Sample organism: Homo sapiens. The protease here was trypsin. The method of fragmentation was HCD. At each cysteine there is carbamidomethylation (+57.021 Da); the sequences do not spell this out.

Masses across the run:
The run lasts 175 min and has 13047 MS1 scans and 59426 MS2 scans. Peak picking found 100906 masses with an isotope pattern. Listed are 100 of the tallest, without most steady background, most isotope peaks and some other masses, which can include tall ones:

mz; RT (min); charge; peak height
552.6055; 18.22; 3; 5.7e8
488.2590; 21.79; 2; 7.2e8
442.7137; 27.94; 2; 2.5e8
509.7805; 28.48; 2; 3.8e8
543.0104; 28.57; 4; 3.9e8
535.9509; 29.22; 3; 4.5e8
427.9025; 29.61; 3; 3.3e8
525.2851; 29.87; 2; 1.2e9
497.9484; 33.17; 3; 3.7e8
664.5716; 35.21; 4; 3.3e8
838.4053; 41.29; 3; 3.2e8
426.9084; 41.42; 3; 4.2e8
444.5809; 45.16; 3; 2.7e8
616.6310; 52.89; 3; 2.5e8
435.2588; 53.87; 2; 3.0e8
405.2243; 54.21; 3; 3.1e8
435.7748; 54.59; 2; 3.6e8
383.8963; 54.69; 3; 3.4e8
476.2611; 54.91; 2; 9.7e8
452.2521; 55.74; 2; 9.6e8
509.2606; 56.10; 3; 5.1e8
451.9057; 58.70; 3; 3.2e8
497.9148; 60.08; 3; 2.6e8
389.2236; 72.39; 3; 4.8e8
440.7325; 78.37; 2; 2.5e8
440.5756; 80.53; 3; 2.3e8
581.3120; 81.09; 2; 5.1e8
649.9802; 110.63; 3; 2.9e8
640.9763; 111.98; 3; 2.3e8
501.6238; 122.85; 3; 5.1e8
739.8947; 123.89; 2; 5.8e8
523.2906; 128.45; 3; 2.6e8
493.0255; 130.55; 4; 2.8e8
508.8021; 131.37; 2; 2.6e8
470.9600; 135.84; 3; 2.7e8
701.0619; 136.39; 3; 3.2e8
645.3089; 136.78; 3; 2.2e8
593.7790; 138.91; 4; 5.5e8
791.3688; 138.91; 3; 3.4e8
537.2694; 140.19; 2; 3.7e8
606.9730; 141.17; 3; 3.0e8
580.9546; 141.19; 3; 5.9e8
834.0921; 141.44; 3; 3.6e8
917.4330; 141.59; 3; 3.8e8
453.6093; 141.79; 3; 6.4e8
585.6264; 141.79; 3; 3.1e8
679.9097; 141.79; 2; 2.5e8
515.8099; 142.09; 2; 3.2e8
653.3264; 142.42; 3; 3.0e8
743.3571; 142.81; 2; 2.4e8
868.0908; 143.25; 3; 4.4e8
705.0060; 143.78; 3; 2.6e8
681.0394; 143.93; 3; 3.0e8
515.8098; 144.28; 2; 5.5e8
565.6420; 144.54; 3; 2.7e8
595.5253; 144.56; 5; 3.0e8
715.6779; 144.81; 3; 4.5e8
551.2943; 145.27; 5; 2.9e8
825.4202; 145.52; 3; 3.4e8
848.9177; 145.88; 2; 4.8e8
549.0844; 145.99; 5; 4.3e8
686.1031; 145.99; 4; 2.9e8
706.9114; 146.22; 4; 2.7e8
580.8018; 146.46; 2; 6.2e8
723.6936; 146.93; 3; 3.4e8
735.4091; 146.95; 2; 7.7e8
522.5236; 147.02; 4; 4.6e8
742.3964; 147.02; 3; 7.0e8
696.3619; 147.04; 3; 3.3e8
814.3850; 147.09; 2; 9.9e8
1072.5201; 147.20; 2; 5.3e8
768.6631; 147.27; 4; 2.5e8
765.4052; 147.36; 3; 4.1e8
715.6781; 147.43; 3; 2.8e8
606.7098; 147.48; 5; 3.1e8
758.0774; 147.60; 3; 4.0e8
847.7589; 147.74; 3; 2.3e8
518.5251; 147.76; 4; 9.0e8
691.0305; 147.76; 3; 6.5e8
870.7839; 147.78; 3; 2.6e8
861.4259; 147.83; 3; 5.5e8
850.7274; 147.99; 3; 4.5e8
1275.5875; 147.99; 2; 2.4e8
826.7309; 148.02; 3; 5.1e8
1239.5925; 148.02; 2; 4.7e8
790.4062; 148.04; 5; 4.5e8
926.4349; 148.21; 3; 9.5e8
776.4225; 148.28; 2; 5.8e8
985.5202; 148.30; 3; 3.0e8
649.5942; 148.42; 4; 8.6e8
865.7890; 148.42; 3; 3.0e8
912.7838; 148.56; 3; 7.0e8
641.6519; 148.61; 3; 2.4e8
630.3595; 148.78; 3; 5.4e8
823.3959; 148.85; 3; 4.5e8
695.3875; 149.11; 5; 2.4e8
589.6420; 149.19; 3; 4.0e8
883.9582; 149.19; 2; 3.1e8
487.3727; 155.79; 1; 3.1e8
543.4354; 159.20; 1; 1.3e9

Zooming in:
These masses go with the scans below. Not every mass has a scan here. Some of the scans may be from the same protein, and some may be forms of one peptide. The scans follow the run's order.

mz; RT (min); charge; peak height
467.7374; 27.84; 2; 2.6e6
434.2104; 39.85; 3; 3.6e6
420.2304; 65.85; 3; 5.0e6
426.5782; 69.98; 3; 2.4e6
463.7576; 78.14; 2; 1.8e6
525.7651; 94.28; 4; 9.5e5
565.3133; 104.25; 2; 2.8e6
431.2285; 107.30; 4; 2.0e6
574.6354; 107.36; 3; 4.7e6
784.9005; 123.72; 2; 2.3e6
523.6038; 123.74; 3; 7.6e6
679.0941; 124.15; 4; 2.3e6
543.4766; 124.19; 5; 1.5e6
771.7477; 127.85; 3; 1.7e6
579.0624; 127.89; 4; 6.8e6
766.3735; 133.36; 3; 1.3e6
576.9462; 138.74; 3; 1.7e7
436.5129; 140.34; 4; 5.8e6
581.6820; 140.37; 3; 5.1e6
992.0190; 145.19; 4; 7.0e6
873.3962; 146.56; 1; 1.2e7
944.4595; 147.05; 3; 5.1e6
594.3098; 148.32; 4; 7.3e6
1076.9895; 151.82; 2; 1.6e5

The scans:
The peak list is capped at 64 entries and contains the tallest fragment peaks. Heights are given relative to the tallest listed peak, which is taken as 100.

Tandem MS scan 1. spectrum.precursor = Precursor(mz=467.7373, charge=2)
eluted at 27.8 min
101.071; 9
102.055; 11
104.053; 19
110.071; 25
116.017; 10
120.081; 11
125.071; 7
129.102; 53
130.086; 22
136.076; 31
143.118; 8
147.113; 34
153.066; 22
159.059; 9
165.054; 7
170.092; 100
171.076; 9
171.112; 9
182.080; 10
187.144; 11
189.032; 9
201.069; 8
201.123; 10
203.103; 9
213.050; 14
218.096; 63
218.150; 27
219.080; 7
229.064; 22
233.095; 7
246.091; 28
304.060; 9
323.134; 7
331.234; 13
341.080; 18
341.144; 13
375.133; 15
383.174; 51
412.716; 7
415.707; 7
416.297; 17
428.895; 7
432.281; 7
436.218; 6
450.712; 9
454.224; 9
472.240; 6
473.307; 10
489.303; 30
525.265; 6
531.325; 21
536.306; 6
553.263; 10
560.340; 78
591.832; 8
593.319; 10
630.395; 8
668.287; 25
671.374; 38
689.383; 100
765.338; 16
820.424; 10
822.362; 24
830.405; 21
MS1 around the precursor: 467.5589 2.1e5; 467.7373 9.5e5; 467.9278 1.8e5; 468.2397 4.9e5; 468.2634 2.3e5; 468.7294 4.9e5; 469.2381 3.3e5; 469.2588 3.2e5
Ion assignments: 147.113 -> y1 +K | 218.150 -> y2 +A | 331.234 -> y3 +L | 432.281 -> y4 +T | 489.303 -> y5 +G | 560.340 -> y6 +A | 689.383 -> y7 +E | 820.424 -> y8 +M | 246.091 -> b2 +NM | 375.133 -> b3 +E | 129.102 -> y1-H2O | 130.086 -> y1-NH3 | 201.123 -> y2-NH3 | 671.374 -> y7-H2O | 229.064 -> b2-NH3 | 218.096 -> a2 | 102.055 -> immonium E | 104.053 -> immonium M
Rank 1: NMEAGTLAK (confidence 0.99)
Protein: Medium-chain acyl-CoA ligase ACSF2, mitochondrial (ACSF2, Q96CM8)

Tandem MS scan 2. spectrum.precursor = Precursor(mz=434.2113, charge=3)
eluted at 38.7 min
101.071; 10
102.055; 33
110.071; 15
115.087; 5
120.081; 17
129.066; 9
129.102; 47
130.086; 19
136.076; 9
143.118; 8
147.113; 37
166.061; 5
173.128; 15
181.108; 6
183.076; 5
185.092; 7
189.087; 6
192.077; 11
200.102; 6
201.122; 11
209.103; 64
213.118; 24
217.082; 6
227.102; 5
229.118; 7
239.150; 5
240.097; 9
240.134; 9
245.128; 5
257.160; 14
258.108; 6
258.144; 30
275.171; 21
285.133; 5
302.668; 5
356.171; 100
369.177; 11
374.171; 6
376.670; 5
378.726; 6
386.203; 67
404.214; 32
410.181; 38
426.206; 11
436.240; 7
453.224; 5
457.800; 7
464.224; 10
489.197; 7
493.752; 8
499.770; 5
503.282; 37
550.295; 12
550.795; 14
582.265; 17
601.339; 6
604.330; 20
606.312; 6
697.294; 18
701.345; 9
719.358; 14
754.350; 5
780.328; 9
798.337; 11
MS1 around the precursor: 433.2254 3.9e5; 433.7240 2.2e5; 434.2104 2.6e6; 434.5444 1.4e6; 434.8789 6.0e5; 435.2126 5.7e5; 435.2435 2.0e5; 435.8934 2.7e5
Ion assignments: 147.113 -> y1 +K | 275.171 -> y2 +Q | 404.214 -> y3 +E | 503.282 -> y4 +V | 604.330 -> y5 +T | 302.668 -> y5++ | 719.358 -> y6 +D | 209.103 -> b2 +AH | 356.171 -> b3 +F | 453.224 -> b4 +P | 582.265 -> b5 +E | 697.294 -> b6 +D | 798.337 -> b7 +T | 129.102 -> y1-H2O | 130.086 -> y1-NH3 | 257.160 -> y2-H2O | 258.144 -> y2-NH3 | 386.203 -> y3-H2O | 701.345 -> y6-H2O | 464.224 -> y8-H2O++ | 780.328 -> b7-H2O | 181.108 -> a2 | 173.128 -> TV-CO internal | 189.087 -> DT-CO internal | 201.122 -> TV internal | 217.082 -> DT internal | 227.102 -> PE internal | 229.118 -> VE internal | 240.097 -> EQ-H2O internal | 245.128 -> FP internal | 258.108 -> EQ internal | 285.133 -> HF internal | 374.171 -> FPE internal | 489.197 -> FPED internal | 101.071 -> immonium Q | 102.055 -> immonium E | 110.071 -> immonium H | 120.081 -> immonium F
Rank 1: AHFPEDTVEQK (confidence 0.99)
Protein: Medium-chain acyl-CoA ligase ACSF2, mitochondrial (ACSF2, Q96CM8)

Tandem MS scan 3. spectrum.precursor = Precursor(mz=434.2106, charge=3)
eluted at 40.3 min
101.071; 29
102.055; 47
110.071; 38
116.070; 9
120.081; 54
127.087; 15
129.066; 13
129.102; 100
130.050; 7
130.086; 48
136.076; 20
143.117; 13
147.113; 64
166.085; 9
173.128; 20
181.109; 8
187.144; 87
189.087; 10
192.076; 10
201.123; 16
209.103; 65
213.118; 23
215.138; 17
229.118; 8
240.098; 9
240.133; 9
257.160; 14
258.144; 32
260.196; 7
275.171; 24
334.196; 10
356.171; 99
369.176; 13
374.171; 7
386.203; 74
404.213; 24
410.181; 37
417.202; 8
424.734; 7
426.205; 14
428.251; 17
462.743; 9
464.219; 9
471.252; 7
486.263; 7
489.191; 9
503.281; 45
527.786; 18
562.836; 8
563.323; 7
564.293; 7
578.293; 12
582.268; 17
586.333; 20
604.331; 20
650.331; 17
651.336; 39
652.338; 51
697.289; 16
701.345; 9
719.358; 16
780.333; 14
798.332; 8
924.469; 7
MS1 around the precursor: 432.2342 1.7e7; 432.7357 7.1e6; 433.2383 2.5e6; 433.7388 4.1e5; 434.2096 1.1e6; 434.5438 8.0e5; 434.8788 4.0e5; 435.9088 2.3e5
Same precursor as scan 2, but 2 min later. The peaks in common include scan 2's b6, b7, y1, y2, y3, y4, y5 and y6.
Ion assignments: 147.113 -> y1 +K | 275.171 -> y2 +Q | 404.213 -> y3 +E | 503.281 -> y4 +V | 604.331 -> y5 +T | 719.358 -> y6 +D | 209.103 -> b2 +AH | 356.171 -> b3 +F | 582.268 -> b5 +PE | 697.289 -> b6 +D | 798.332 -> b7 +T | 129.102 -> y1-H2O | 130.086 -> y1-NH3 | 257.160 -> y2-H2O | 258.144 -> y2-NH3 | 386.203 -> y3-H2O | 701.345 -> y6-H2O | 464.219 -> y8-H2O++ | 780.333 -> b7-H2O | 181.109 -> a2 | 173.128 -> TV-CO internal | 201.123 -> TV internal | 229.118 -> VE internal | 374.171 -> FPE internal | 101.071 -> immonium Q | 102.055 -> immonium E | 110.071 -> immonium H | 120.081 -> immonium F
Rank 1: AHFPEDTVEQK (confidence 0.99)
Protein: Medium-chain acyl-CoA ligase ACSF2, mitochondrial (ACSF2, Q96CM8)

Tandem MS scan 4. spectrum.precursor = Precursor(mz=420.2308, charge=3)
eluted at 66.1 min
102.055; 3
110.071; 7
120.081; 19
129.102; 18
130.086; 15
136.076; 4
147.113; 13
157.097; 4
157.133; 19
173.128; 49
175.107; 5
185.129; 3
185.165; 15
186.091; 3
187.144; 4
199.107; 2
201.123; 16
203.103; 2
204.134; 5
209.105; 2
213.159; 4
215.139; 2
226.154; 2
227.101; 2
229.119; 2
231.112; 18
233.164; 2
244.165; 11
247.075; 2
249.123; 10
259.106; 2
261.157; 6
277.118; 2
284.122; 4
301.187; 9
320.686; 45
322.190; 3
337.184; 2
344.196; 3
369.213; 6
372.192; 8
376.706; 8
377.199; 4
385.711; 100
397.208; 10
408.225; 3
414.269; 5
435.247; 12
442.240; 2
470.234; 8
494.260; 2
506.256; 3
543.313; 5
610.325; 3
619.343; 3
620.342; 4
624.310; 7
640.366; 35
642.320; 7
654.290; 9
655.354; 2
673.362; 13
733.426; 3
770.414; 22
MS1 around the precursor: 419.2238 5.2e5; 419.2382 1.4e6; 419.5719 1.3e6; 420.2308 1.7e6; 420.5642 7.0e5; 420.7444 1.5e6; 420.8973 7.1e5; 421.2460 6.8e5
Ion assignments: 147.113 -> y1 +K | 204.134 -> y2 +G | 301.187 -> y3 +P | 337.184 -> y6++ +SRE | 770.414 -> y7 +P | 385.711 -> y7++ | 435.247 -> y8++ +V | 277.118 -> b2 +EF | 673.362 -> b6 | 129.102 -> y1-H2O | 130.086 -> y1-NH3 | 376.706 -> y7-H2O++ | 377.199 -> y7-NH3++ | 259.106 -> b2-H2O | 372.192 -> b3-H2O | 102.055 -> a1 | 249.123 -> a2 | 185.165 -> LV-CO internal | 199.107 -> EP-CO internal | 213.159 -> LV internal | 227.101 -> EP internal | 284.122 -> EPG internal | 470.234 -> PSRE internal | 624.310 -> PSREPG internal | 120.081 -> immonium F
Rank 1: EFLVPSREPGK (confidence 0.99)
Protein: Aspartate--tRNA ligase, mitochondrial (DARS2, Q6PI48)

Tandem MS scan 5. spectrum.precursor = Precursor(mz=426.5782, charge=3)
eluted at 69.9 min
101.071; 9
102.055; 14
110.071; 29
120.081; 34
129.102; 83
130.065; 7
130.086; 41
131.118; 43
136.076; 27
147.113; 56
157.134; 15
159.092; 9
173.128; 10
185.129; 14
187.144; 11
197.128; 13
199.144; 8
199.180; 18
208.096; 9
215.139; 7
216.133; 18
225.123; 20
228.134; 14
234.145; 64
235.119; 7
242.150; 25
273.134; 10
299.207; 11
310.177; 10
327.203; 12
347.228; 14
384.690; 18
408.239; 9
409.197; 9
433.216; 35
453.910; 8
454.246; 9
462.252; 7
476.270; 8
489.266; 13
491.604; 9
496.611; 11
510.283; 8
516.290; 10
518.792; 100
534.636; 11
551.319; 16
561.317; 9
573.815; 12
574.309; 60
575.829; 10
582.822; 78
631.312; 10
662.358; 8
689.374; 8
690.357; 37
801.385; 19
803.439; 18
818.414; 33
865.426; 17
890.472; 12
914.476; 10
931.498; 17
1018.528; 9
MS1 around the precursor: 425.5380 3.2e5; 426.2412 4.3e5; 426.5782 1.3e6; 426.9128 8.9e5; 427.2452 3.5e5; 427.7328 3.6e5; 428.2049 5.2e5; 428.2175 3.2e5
Ion assignments: 147.113 -> y1 +K | 234.145 -> y2 +S | 347.228 -> y3 +I | 476.270 -> y4 +E | 462.252 -> y7++ +RYQ | 518.792 -> y8++ +L | 582.822 -> y9++ +Q | 242.150 -> b2 +LQ | 931.498 -> b7 | 129.102 -> y1-H2O | 130.086 -> y1-NH3 | 216.133 -> y2-H2O | 510.283 -> y8-NH3++ | 573.815 -> y9-H2O++ | 574.309 -> y9-NH3++ | 225.123 -> b2-NH3 | 914.476 -> b7-NH3 | 561.317 -> QLRY internal | 101.071 -> immonium Q | 102.055 -> immonium E | 136.076 -> immonium Y
Rank 1: LQLRYQEISK (confidence 0.99)
Protein: NADH dehydrogenase [ubiquinone] 1 alpha subcomplex subunit 7 (NDUFA7, O95182)

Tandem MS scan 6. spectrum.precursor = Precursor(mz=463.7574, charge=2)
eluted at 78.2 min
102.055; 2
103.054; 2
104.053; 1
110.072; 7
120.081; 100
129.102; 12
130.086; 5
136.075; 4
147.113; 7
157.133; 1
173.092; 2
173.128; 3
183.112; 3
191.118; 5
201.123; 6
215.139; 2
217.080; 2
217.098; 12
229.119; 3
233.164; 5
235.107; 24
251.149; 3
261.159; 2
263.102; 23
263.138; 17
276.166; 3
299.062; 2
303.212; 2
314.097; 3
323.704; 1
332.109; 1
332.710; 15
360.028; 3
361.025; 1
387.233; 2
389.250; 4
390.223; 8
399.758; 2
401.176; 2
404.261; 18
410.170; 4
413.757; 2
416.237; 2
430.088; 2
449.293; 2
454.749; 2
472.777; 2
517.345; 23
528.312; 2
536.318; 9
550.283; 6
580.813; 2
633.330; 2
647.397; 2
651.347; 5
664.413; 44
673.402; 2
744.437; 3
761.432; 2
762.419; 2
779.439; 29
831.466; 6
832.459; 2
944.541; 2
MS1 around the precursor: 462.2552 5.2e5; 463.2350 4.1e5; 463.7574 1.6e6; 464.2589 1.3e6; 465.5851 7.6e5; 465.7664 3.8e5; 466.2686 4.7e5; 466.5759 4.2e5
Ion assignments: 147.113 -> y1 +K | 303.212 -> y2 +R | 404.261 -> y3 +T | 517.345 -> y4 +L | 664.413 -> y5 +F | 332.710 -> y5++ | 779.439 -> y6 +D | 390.223 -> y6++ | 263.102 -> b2 +FD | 410.170 -> b3 +F | 129.102 -> y1-H2O | 130.086 -> y1-NH3 | 387.233 -> y3-NH3 | 323.704 -> y5-H2O++ | 761.432 -> y6-H2O | 762.419 -> y6-NH3 | 235.107 -> a2 | 454.749 -> precursor-H2O++ | 215.139 -> LT internal | 233.164 -> FL-CO internal | 261.159 -> FL internal | 120.081 -> immonium F
Rank 1: FDFLTRK (confidence 0.99)
Protein: Zinc finger FYVE domain-containing protein 21 (ZFYVE21, Q9BQ24)

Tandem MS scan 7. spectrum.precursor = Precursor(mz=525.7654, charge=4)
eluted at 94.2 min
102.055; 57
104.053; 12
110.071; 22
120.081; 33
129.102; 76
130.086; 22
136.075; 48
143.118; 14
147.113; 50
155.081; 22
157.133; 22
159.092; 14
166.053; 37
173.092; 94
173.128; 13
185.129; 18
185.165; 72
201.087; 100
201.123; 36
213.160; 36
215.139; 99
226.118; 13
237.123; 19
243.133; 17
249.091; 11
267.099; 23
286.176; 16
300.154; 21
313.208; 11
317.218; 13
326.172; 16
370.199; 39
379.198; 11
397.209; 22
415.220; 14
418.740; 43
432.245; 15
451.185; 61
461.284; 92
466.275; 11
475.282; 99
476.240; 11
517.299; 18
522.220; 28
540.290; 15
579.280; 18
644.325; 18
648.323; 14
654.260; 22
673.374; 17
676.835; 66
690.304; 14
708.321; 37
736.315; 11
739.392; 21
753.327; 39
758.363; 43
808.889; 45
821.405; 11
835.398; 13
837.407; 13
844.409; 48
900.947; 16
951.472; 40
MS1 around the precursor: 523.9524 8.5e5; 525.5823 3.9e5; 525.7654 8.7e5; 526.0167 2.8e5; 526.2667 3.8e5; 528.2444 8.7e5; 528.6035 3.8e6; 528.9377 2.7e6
Ion assignments: 147.113 -> y1 +K | 739.392 -> y6 | 370.199 -> y6++ | 951.472 -> y8 +PD | 476.240 -> y8++ | 540.290 -> y9++ +K | 648.323 -> y11++ +TD | 676.835 -> y12++ +G | 758.363 -> y13++ +Y | 808.889 -> y14++ +T | 844.409 -> y15++ +A | 900.947 -> y16++ +L | 201.087 -> b2 +AE | 300.154 -> b3 +V | 129.102 -> y1-H2O | 130.086 -> y1-NH3 | 835.398 -> y15-H2O++ | 173.092 -> a2 | 286.176 -> LAT internal | 102.055 -> immonium E | 104.053 -> immonium M | 120.081 -> immonium F | 136.075 -> immonium Y
Rank 1: AEVLATYGTDKPDTRFGMK (confidence 0.99)
Protein: Aspartate--tRNA ligase, mitochondrial (DARS2, Q6PI48)

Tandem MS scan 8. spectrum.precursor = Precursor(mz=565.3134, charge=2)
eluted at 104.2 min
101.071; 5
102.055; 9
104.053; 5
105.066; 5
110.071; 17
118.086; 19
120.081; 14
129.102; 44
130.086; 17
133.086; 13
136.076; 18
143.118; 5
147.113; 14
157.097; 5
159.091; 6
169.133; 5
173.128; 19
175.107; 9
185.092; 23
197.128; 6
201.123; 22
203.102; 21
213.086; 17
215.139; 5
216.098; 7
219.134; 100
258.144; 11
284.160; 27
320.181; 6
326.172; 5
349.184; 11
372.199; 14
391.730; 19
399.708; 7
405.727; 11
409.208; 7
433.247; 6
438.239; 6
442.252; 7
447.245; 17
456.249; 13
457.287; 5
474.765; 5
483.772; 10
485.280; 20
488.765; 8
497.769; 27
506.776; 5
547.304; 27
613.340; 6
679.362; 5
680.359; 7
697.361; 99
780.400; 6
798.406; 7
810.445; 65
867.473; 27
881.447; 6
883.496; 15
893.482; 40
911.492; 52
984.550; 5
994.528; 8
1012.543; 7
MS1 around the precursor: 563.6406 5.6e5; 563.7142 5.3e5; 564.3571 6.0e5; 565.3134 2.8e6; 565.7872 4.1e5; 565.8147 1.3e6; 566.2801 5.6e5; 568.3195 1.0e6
Ion assignments: 118.086 -> y1 +V | 219.134 -> y2 +T | 320.181 -> y3 +T | 216.098 -> b2 +SQ | 372.199 -> b3 +R | 485.280 -> b4 +L | 697.361 -> b6 +PD | 349.184 -> b6++ | 810.445 -> b7 +L | 405.727 -> b7++ | 911.492 -> b8 +T | 456.249 -> b8++ | 1012.543 -> b9 +T | 506.776 -> b9++ | 201.123 -> y2-H2O | 893.482 -> b8-H2O | 447.245 -> b8-H2O++ | 994.528 -> b9-H2O | 497.769 -> b9-H2O++ | 457.287 -> a4 | 883.496 -> a8 | 984.550 -> a9 | 175.107 -> TT-CO internal | 185.092 -> PD-CO internal | 197.128 -> LT-H2O internal | 203.102 -> TT internal | 213.086 -> PD internal | 215.139 -> LT internal | 326.172 -> LPD internal | 101.071 -> immonium Q
Rank 1: SQRLPDLTTV (confidence 0.99)
Protein: Medium-chain acyl-CoA ligase ACSF2, mitochondrial (ACSF2, Q96CM8)

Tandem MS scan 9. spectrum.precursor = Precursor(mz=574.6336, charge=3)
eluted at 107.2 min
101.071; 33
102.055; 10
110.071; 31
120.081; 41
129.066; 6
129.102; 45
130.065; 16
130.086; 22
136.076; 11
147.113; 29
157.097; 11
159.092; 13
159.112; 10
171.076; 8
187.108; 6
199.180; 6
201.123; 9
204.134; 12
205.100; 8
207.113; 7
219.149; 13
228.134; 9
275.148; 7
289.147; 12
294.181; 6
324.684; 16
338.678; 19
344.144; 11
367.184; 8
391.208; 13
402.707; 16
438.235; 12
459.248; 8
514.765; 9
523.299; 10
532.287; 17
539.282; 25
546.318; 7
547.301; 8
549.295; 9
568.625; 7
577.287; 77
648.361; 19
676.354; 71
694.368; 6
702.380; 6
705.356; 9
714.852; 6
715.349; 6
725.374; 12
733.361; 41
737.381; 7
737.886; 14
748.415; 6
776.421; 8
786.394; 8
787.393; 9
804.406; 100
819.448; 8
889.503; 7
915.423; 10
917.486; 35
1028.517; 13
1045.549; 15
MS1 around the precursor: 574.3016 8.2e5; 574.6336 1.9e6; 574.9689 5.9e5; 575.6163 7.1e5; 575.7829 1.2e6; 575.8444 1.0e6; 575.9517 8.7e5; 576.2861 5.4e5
Ion assignments: 147.113 -> y1 +K | 294.181 -> y2 +F | 438.235 -> y4 +GS | 539.282 -> y5 +T | 733.361 -> y7 +GH | 367.184 -> y7++ | 391.208 -> b3 +RYA | 577.287 -> b4 +W | 289.147 -> b4++ | 676.354 -> b5 +V | 338.678 -> b5++ | 804.406 -> b6 +Q | 402.707 -> b6++ | 917.486 -> b7 +L | 459.248 -> b7++ | 1045.549 -> b9 +AG | 129.102 -> y1-H2O | 130.086 -> y1-NH3 | 715.349 -> y7-H2O | 786.394 -> b6-H2O | 787.393 -> b6-NH3 | 1028.517 -> b9-NH3 | 514.765 -> b9-NH3++ | 705.356 -> b13-H2O++ | 549.295 -> a4 | 648.361 -> a5 | 776.421 -> a6 | 889.503 -> a7 | 568.625 -> precursor-NH3+++ | 129.066 -> AG internal | 228.134 -> VQ internal | 101.071 -> immonium Q | 110.071 -> immonium H | 120.081 -> immonium F | 136.076 -> immonium Y | 159.092 -> immonium W
Rank 1: RYAWVQLAGHTGSFK as its M+1 isotope (confidence 0.99)
Protein: Inositol-trisphosphate 3-kinase A (ITPKA, P23677)

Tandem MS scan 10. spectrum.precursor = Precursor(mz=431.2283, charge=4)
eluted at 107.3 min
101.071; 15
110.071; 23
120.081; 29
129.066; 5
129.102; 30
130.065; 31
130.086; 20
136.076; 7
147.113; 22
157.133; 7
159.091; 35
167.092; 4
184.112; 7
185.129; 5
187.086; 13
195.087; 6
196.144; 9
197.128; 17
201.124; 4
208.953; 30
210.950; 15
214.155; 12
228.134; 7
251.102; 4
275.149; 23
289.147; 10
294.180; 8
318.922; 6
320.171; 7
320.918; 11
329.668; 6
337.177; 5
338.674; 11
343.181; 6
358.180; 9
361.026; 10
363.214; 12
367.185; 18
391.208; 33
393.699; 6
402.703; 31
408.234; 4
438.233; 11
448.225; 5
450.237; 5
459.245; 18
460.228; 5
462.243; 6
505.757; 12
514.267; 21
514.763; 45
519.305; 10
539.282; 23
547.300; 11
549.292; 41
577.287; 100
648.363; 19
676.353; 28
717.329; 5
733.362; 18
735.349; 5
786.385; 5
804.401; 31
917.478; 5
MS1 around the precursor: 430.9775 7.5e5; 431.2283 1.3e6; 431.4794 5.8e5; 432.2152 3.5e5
Ion assignments: 147.113 -> y1 +K | 294.180 -> y2 +F | 438.233 -> y4 +GS | 539.282 -> y5 +T | 338.674 -> y6++ +H | 733.362 -> y7 +G | 367.185 -> y7++ | 402.703 -> y8++ +A | 917.478 -> y9 +L | 320.171 -> b2 +RY | 391.208 -> b3 +A | 577.287 -> b4 +W | 289.147 -> b4++ | 676.353 -> b5 +V | 129.102 -> y1-H2O | 130.086 -> y1-NH3 | 329.668 -> y6-H2O++ | 358.180 -> y7-H2O++ | 786.385 -> y8-H2O | 450.237 -> y9-H2O++ | 514.763 -> b9-NH3++ | 363.214 -> a3 | 549.292 -> a4 | 648.363 -> a5 | 129.066 -> AG internal | 157.133 -> LA-CO internal | 167.092 -> GH-CO internal | 185.129 -> LA internal | 195.087 -> GH internal | 228.134 -> VQ internal | 101.071 -> immonium Q | 110.071 -> immonium H | 120.081 -> immonium F | 136.076 -> immonium Y | 159.091 -> immonium W
Rank 1: RYAWVQLAGHTGSFK as its M+1 isotope (confidence 0.99)
Protein: Inositol-trisphosphate 3-kinase A (ITPKA, P23677)

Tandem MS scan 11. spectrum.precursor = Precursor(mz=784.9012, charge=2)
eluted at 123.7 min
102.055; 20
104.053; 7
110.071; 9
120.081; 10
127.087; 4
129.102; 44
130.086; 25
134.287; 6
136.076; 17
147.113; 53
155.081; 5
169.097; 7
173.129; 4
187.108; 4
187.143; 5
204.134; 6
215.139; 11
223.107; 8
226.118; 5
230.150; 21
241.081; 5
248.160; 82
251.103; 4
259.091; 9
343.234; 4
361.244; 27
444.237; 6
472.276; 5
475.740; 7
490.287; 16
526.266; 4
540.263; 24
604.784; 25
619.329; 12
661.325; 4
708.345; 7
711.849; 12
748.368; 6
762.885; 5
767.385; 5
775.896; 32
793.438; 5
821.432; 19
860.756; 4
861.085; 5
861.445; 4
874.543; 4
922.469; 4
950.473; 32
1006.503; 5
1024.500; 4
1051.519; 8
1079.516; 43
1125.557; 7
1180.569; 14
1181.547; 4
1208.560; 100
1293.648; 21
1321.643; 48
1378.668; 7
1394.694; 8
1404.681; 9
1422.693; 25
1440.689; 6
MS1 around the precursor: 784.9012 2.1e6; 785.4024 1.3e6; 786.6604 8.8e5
Ion assignments: 147.113 -> y1 +K | 248.160 -> y2 +T | 361.244 -> y3 +L | 490.287 -> y4 +E | 619.329 -> y5 +E | 748.368 -> y6 +E | 1125.557 -> y9 +TYL | 444.237 -> b4 | 708.345 -> b6 +TY | 821.432 -> b7 +L | 950.473 -> b8 +E | 475.740 -> b8++ | 1079.516 -> b9 +E | 540.263 -> b9++ | 1208.560 -> b10 +E | 604.784 -> b10++ | 1321.643 -> b11 +L | 661.325 -> b11++ | 1422.693 -> b12 +T | 711.849 -> b12++ | 129.102 -> y1-H2O | 130.086 -> y1-NH3 | 230.150 -> y2-H2O | 343.234 -> y3-H2O | 472.276 -> y4-H2O | 1006.503 -> y8-H2O | 1404.681 -> b12-H2O | 793.438 -> a7 | 1051.519 -> a9 | 1180.569 -> a10 | 1293.648 -> a11 | 1394.694 -> a12 | 775.896 -> precursor-H2O++ | 187.143 -> LT-CO internal | 215.139 -> LT internal | 241.081 -> EE-H2O internal | 259.091 -> EE internal | 102.055 -> immonium E | 104.053 -> immonium M | 136.076 -> immonium Y
Rank 1: MGVRTYLEEELTK (confidence 0.99)
Protein: Inositol-trisphosphate 3-kinase A (ITPKA, P23677)

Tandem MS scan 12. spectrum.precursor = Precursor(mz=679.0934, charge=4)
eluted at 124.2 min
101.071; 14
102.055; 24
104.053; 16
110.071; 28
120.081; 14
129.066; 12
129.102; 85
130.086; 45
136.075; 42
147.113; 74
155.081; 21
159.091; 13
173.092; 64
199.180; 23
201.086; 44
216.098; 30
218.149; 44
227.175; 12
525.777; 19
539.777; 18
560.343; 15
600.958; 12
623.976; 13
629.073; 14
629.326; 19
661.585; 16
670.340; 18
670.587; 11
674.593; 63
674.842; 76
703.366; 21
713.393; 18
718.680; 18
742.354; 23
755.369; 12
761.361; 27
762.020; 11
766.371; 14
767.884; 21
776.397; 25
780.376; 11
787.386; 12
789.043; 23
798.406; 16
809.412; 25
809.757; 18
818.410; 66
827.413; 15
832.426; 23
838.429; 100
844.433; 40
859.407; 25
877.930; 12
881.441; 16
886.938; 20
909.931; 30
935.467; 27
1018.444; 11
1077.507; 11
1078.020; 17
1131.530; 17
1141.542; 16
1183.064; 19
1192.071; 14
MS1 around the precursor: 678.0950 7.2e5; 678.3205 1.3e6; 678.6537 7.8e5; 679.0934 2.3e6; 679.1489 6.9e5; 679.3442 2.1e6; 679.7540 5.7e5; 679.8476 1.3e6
Relative to scan 1, the neutral mass is about 1778.88 Da heavier. The peaks in common include scan 1's y1, y2 and y6.
Ion assignments: 147.113 -> y1 +K | 218.149 -> y2 +A | 560.343 -> y6 | 703.366 -> y13++ | 767.884 -> y14++ +E | 818.410 -> y15++ +T | 886.938 -> y16++ +H | 935.467 -> y17++ +P | 623.976 -> y17+++ | 776.397 -> y21+++ | 809.412 -> y22+++ +V | 838.429 -> y23+++ +S | 629.073 -> y23++++ | 881.441 -> y24+++ +E | 201.086 -> b2 +AE | 713.393 -> b7 | 844.433 -> b8 +M | 539.777 -> b10++ +PH | 1077.507 -> b19++ | 718.680 -> b19+++ | 742.354 -> b20+++ +A | 1141.542 -> b21++ +G | 761.361 -> b21+++ | 1192.071 -> b22++ +T | 129.102 -> y1-H2O | 130.086 -> y1-NH3 | 877.930 -> y16-H2O++ | 827.413 -> b8-NH3 | 1183.064 -> b22-H2O++ | 173.092 -> a2 | 674.593 -> precursor-H2O++++ | 674.842 -> precursor-NH3++++ | 101.071 -> AG-CO internal | 129.066 -> AG internal | 102.055 -> immonium E | 104.053 -> immonium M | 110.071 -> immonium H | 629.326 -> y23++++ isotope
Rank 1: AESVGRIMPHTEARIMNMEAGTLAK (confidence 0.99)
Protein: Medium-chain acyl-CoA ligase ACSF2, mitochondrial (ACSF2, Q96CM8)

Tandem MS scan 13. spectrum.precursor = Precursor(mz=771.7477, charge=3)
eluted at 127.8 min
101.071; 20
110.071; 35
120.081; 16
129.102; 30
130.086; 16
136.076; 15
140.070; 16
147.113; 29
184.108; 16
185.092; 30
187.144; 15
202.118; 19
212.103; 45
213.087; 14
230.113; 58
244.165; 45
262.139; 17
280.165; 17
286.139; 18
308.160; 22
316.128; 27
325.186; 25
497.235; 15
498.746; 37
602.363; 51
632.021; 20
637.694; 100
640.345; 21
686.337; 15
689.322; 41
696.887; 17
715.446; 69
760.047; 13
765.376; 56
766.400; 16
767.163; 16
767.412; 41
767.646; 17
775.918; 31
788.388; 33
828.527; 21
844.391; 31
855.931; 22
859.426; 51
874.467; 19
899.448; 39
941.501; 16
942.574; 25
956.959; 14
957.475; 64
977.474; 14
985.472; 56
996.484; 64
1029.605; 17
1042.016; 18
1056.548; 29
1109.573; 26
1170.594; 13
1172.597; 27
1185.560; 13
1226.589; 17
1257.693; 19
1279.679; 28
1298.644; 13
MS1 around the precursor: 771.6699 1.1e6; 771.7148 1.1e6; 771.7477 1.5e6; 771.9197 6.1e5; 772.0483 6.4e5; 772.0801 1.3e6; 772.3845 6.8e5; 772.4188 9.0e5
Ion assignments: 147.113 -> y1 +K | 602.363 -> y5 | 715.446 -> y6 +L | 828.527 -> y7 +I | 942.574 -> y8 +N | 1029.605 -> y9 +S | 1257.693 -> y11 +NN | 230.113 -> b3 +GAT | 844.391 -> b8 | 957.475 -> b9 +I | 1056.548 -> b10 +V | 1170.594 -> b11 +N | 686.337 -> b13++ +NS | 129.102 -> y1-H2O | 130.086 -> y1-NH3 | 212.103 -> b3-H2O | 325.186 -> b4-H2O | 101.071 -> a2 | 202.118 -> a3 | 316.128 -> NNS internal | 110.071 -> immonium H | 136.076 -> immonium Y
Rank 1: GATLSHYNIVNNSNILGERLK (confidence 0.99)
Protein: Medium-chain acyl-CoA ligase ACSF2, mitochondrial (ACSF2, Q96CM8)

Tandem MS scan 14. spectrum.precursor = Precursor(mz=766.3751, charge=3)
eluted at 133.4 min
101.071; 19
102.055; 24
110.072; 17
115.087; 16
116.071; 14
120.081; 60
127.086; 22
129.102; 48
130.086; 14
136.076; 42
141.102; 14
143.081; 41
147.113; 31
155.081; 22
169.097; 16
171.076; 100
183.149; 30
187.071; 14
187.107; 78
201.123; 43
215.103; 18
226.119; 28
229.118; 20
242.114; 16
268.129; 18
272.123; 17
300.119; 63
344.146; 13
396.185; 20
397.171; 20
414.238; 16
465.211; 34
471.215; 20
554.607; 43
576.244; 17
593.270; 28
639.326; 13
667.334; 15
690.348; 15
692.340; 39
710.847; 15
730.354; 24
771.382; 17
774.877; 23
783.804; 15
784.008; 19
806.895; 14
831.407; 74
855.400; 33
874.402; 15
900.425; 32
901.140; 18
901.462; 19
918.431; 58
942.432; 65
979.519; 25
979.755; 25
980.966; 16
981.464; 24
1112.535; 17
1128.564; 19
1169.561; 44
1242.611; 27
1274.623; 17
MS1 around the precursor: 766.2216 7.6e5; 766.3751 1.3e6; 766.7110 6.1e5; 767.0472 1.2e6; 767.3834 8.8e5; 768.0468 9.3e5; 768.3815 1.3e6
Ion assignments: 147.113 -> y1 +K | 465.211 -> y4 +GCT | 593.270 -> y5 +Q | 692.340 -> y6 +V | 855.400 -> y7 +Y | 942.432 -> y8 +S | 1112.535 -> y10 +GL | 1169.561 -> y11 +G | 690.348 -> y13++ +PI | 229.118 -> b2 +EV | 344.146 -> b3 +D | 730.354 -> b6 +RMV | 918.431 -> b8 +ST | 1128.564 -> b10 +PI | 1242.611 -> b12 +GG | 129.102 -> y1-H2O | 130.086 -> y1-NH3 | 116.071 -> y2-NH3++ | 576.244 -> y5-NH3 | 242.114 -> b4-NH3++ | 900.425 -> b8-H2O | 102.055 -> a1 | 201.123 -> a2 | 101.071 -> immonium Q | 136.076 -> immonium Y
Rank 1: EVDRMVSTPIGGLSYVQGCTK (confidence 0.90)
Protein: Medium-chain acyl-CoA ligase ACSF2, mitochondrial (ACSF2, Q96CM8)

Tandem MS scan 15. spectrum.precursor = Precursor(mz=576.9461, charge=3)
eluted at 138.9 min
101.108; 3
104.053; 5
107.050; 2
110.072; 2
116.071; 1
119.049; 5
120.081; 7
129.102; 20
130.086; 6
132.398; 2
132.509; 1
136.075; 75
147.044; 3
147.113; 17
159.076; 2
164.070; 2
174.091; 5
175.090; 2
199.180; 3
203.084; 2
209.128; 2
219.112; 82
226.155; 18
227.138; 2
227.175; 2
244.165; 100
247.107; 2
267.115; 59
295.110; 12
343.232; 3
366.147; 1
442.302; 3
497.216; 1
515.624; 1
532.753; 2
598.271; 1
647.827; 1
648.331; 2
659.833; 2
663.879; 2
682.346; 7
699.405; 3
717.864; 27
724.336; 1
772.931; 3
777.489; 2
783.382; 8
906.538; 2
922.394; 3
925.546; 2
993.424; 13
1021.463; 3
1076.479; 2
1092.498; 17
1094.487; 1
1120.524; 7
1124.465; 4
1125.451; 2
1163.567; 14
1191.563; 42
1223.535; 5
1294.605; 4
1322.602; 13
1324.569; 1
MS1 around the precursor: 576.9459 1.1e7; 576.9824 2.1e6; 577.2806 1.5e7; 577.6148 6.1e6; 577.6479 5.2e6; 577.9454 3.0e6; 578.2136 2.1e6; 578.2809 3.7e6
Ion assignments: no assignments
Rank 1: not identified

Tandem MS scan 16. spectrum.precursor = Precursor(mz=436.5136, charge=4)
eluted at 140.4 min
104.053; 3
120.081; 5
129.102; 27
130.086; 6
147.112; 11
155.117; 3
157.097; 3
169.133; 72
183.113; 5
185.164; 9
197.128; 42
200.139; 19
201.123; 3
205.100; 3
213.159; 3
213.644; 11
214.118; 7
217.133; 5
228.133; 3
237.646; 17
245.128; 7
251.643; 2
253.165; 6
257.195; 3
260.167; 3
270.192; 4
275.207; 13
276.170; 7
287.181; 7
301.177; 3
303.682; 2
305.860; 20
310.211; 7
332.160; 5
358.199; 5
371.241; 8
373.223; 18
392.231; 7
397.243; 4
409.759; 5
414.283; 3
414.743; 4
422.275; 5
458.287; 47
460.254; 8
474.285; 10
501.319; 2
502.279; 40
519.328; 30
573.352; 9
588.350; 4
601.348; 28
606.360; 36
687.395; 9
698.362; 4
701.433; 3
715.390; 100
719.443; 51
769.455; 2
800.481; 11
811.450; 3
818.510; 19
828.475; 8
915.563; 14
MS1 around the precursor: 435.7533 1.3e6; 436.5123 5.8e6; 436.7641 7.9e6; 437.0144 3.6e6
Ion assignments: 147.112 -> y1 +K | 275.207 -> y2 +K | 422.275 -> y3 +F | 519.328 -> y4 +P | 260.167 -> y4++ | 606.360 -> y5 +S | 303.682 -> y5++ | 719.443 -> y6 +I | 818.510 -> y7 +V | 409.759 -> y7++ | 915.563 -> y8 +P | 458.287 -> y8++ | 305.860 -> y8+++ | 270.192 -> b2 +IR | 371.241 -> b3 +T | 502.279 -> b4 +M | 251.643 -> b4++ | 601.348 -> b5 +V | 301.177 -> b5++ | 715.390 -> b6 +N | 358.199 -> b6++ | 828.475 -> b7 +L | 414.743 -> b7++ | 129.102 -> y1-H2O | 130.086 -> y1-NH3 | 257.195 -> y2-H2O | 501.319 -> y4-H2O | 588.350 -> y5-H2O | 701.433 -> y6-H2O | 253.165 -> b2-NH3 | 698.362 -> b6-NH3 | 811.450 -> b7-NH3 | 474.285 -> a4 | 573.352 -> a5 | 687.395 -> a6 | 800.481 -> a7 | 169.133 -> PV-CO internal | 183.113 -> IS-H2O internal | 185.164 -> VI-CO internal | 197.128 -> PV internal | 200.139 -> NL-CO internal | 201.123 -> IS internal | 213.159 -> VI internal | 214.118 -> VN internal | 217.133 -> PF-CO internal | 228.133 -> NL internal | 245.128 -> PF internal | 276.170 -> FK internal | 310.211 -> LPV internal | 332.160 -> TMV internal | 373.223 -> PFK internal | 397.243 -> PVIS internal | 460.254 -> SPFK internal | 104.053 -> immonium M | 120.081 -> immonium F
Rank 1: IRTMVNLPVISPFKK (confidence 0.99)
Protein: Inositol-trisphosphate 3-kinase A (ITPKA, P23677)

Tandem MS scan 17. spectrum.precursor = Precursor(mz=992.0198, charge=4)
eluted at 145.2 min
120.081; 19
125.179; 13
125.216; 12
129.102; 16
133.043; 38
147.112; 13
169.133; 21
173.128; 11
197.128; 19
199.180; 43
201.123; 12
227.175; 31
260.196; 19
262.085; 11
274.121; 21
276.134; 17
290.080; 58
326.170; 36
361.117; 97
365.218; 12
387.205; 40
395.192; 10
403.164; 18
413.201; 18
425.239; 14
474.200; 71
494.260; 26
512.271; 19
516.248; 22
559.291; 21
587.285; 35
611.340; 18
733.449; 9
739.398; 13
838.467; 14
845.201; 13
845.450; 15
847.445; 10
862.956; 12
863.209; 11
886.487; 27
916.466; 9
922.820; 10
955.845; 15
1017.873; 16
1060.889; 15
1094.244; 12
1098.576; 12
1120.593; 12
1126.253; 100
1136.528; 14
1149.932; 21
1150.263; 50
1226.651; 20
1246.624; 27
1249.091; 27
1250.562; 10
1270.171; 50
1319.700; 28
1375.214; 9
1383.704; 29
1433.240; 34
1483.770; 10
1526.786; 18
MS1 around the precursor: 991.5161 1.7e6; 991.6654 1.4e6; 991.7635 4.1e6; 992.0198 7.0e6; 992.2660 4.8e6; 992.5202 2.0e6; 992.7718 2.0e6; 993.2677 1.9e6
Ion assignments: 147.112 -> y1 +K | 260.196 -> y2 +I | 886.487 -> y8 | 1226.651 -> y23++ | 1270.171 -> y24++ +S | 1319.700 -> y25++ +V | 922.820 -> y26+++ +Q | 955.845 -> y27+++ +V | 1017.873 -> y29+++ +SV | 1060.889 -> y30+++ +E | 1126.253 -> y32+++ +PV | 1149.932 -> y33+++ +A | 227.175 -> b2 +IL | 387.205 -> b3 +C | 516.248 -> b4 +E | 587.285 -> b5 +A | 129.102 -> y1-H2O | 1375.214 -> y26-NH3++ | 199.180 -> a2 | 559.291 -> a5 | 326.170 -> PVE internal | 361.117 -> CEA internal | 403.164 -> LCE internal | 413.201 -> PVES internal | 474.200 -> LCEA internal | 512.271 -> PVESV internal | 611.340 -> PVESVV internal | 133.043 -> immonium C(cam) | 1150.263 -> y33+++ isotope
Rank 1: ILCEAPVESVVQVSGTVISRPAGQENPKMPTGEIEIK as its M+2 isotope (confidence 0.90)
Protein: Aspartate--tRNA ligase, mitochondrial (DARS2, Q6PI48)

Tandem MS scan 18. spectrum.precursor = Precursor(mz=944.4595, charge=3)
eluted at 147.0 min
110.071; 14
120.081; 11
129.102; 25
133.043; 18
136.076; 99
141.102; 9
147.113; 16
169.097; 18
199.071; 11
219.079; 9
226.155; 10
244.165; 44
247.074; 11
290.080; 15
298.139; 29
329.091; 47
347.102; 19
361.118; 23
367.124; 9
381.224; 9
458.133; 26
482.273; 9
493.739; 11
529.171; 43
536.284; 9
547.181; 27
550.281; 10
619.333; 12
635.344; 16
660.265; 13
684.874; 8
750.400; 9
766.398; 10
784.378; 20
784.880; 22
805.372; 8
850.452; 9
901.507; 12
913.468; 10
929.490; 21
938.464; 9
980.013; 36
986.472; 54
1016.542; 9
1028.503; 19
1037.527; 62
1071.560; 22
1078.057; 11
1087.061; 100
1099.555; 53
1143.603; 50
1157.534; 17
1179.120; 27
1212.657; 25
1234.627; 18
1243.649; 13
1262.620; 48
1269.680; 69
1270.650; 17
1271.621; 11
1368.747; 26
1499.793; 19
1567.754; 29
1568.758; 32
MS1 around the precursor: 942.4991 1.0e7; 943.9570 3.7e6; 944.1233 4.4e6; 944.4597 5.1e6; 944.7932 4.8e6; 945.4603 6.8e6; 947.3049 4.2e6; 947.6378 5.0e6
Ion assignments: 147.113 -> y1 +K | 244.165 -> y2 +P | 381.224 -> y3 +H | 482.273 -> y4 +T | 619.333 -> y5 +H | 766.398 -> y6 +F | 913.468 -> y7 +F | 1028.503 -> y8 +D | 1157.534 -> y9 +E | 1567.754 -> y13 | 784.378 -> y13++ | 247.074 -> b2 +DM | 986.472 -> b9 | 493.739 -> b9++ | 1099.555 -> b10 +I | 550.281 -> b10++ | 1262.620 -> b11 +Y | 129.102 -> y1-H2O | 226.155 -> y2-H2O | 219.079 -> a2 | 1071.560 -> a10 | 1234.627 -> a11 | 298.139 -> PAE internal | 110.071 -> immonium H | 120.081 -> immonium F | 136.076 -> immonium Y | 784.880 -> y13++ isotope | 1568.758 -> y13 isotope
Rank 1: DMIIRGGENIYPAELEDFFHTHPK as its M+2 isotope (confidence 0.99)
Protein: Medium-chain acyl-CoA ligase ACSF2, mitochondrial (ACSF2, Q96CM8)

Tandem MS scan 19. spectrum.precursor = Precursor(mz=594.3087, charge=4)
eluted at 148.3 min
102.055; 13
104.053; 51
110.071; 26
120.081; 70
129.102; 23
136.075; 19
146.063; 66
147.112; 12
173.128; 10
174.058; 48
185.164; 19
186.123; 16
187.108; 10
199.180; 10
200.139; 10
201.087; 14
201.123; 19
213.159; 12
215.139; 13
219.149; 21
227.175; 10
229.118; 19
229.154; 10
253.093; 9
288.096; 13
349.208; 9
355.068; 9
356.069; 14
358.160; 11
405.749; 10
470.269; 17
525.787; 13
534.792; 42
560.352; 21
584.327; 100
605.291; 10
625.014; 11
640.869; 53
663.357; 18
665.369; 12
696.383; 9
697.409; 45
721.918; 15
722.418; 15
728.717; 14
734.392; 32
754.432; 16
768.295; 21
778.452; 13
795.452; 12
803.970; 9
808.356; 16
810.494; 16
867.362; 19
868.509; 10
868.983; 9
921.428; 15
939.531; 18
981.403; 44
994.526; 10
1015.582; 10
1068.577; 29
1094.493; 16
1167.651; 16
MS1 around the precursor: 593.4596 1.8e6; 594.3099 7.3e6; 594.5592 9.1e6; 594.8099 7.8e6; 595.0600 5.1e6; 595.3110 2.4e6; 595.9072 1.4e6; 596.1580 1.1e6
Ion assignments: 147.112 -> y1 +K | 560.352 -> y5 | 697.409 -> y6 +H | 349.208 -> y6++ | 810.494 -> y7 +I | 405.749 -> y7++ | 939.531 -> y8 +E | 470.269 -> y8++ | 1068.577 -> y9 +E | 534.792 -> y9++ | 1167.651 -> y10 +V | 584.327 -> y10++ | 640.869 -> y11++ +L | 754.432 -> y13++ +NL | 803.970 -> y14++ +V | 625.014 -> y16+++ +HE | 994.526 -> y17++ +D | 663.357 -> y17+++ | 696.383 -> y18+++ +V | 734.392 -> y19+++ +N | 174.058 -> b1 +(ac)-M | 288.096 -> b2 +N | 768.295 -> b6 | 867.362 -> b7 +V | 981.403 -> b8 +N | 1094.493 -> b9 +L | 129.102 -> y1-H2O | 525.787 -> y9-H2O++ | 795.452 -> y14-NH3++ | 146.063 -> a1 | 185.164 -> LV-CO internal | 199.180 -> LL-CO internal | 201.123 -> EV-CO internal | 213.159 -> LV internal | 227.175 -> LL internal | 229.118 -> EV internal | 253.093 -> DH internal | 358.160 -> VEE internal | 102.055 -> immonium E | 104.053 -> immonium M | 110.071 -> immonium H
Rank 1: (ac)-MNVDHEVNLLVEEIHRLGSK (confidence 0.99)
Protein: Costars family protein ABRACL (ABRACL, Q9P1F3)

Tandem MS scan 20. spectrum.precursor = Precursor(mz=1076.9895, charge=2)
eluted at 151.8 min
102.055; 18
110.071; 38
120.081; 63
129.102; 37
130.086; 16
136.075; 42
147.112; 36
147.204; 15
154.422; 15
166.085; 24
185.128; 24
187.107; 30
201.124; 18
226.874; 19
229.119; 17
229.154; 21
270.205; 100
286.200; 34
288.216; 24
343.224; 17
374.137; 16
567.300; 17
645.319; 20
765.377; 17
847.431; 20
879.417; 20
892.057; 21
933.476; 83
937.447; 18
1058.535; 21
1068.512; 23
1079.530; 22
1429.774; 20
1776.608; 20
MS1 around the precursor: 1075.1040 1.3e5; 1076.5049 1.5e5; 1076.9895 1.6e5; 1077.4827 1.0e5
Ion assignments: no assignments
Rank 1: no confident match

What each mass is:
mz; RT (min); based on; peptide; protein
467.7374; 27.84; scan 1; NMEAGTLAK; ACSF2
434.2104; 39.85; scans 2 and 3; AHFPEDTVEQK; ACSF2
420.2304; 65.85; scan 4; EFLVPSREPGK; DARS2
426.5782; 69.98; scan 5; LQLRYQEISK; NDUFA7
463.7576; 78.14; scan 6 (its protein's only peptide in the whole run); FDFLTRK; ZFYVE21 (rests on one peptide)
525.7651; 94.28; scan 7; AEVLATYGTDKPDTRFGMK; DARS2
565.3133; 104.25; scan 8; SQRLPDLTTV; ACSF2
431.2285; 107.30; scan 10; RYAWVQLAGHTGSFK as its M+1 isotope; ITPKA
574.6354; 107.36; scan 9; RYAWVQLAGHTGSFK as its M+1 isotope; ITPKA
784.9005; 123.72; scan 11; MGVRTYLEEELTK; ITPKA
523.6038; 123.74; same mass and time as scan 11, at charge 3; MGVRTYLEEELTK; ITPKA
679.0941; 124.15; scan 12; AESVGRIMPHTEARIMNMEAGTLAK; ACSF2
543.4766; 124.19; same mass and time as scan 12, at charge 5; AESVGRIMPHTEARIMNMEAGTLAK; ACSF2
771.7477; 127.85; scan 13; GATLSHYNIVNNSNILGERLK; ACSF2
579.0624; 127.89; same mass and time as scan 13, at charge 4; GATLSHYNIVNNSNILGERLK; ACSF2
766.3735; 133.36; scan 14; EVDRMVSTPIGGLSYVQGCTK; ACSF2
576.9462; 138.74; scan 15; unknown; -
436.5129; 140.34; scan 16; IRTMVNLPVISPFKK; ITPKA
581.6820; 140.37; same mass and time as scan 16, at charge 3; IRTMVNLPVISPFKK; ITPKA
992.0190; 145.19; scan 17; ILCEAPVESVVQVSGTVISRPAGQENPKMPTGEIEIK as its M+2 isotope; DARS2
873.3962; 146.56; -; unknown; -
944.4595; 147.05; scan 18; DMIIRGGENIYPAELEDFFHTHPK as its M+2 isotope; ACSF2
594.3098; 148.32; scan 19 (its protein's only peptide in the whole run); (ac)-MNVDHEVNLLVEEIHRLGSK; ABRACL (rests on one peptide)
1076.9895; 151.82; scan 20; unknown; -

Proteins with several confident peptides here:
- Scans 1, 2, 3, 8, 12, 13, 14 and 18: 7 peptides of Medium-chain acyl-CoA ligase ACSF2, mitochondrial (ACSF2, Q96CM8). These scans cover residues 46-66, 207-216, 272-292, 419-454 and 511-534 of its 615 residues.
- Scans 4, 7 and 17: 3 peptides of Aspartate--tRNA ligase, mitochondrial (DARS2, Q6PI48). These scans cover residues 106-142, 225-235 and 322-340 of its 645 residues.
- Scans 9, 10, 11 and 16: 3 peptides of Inositol-trisphosphate 3-kinase A (ITPKA, P23677). These scans cover residues 170-199 and 265-277 of its 461 residues.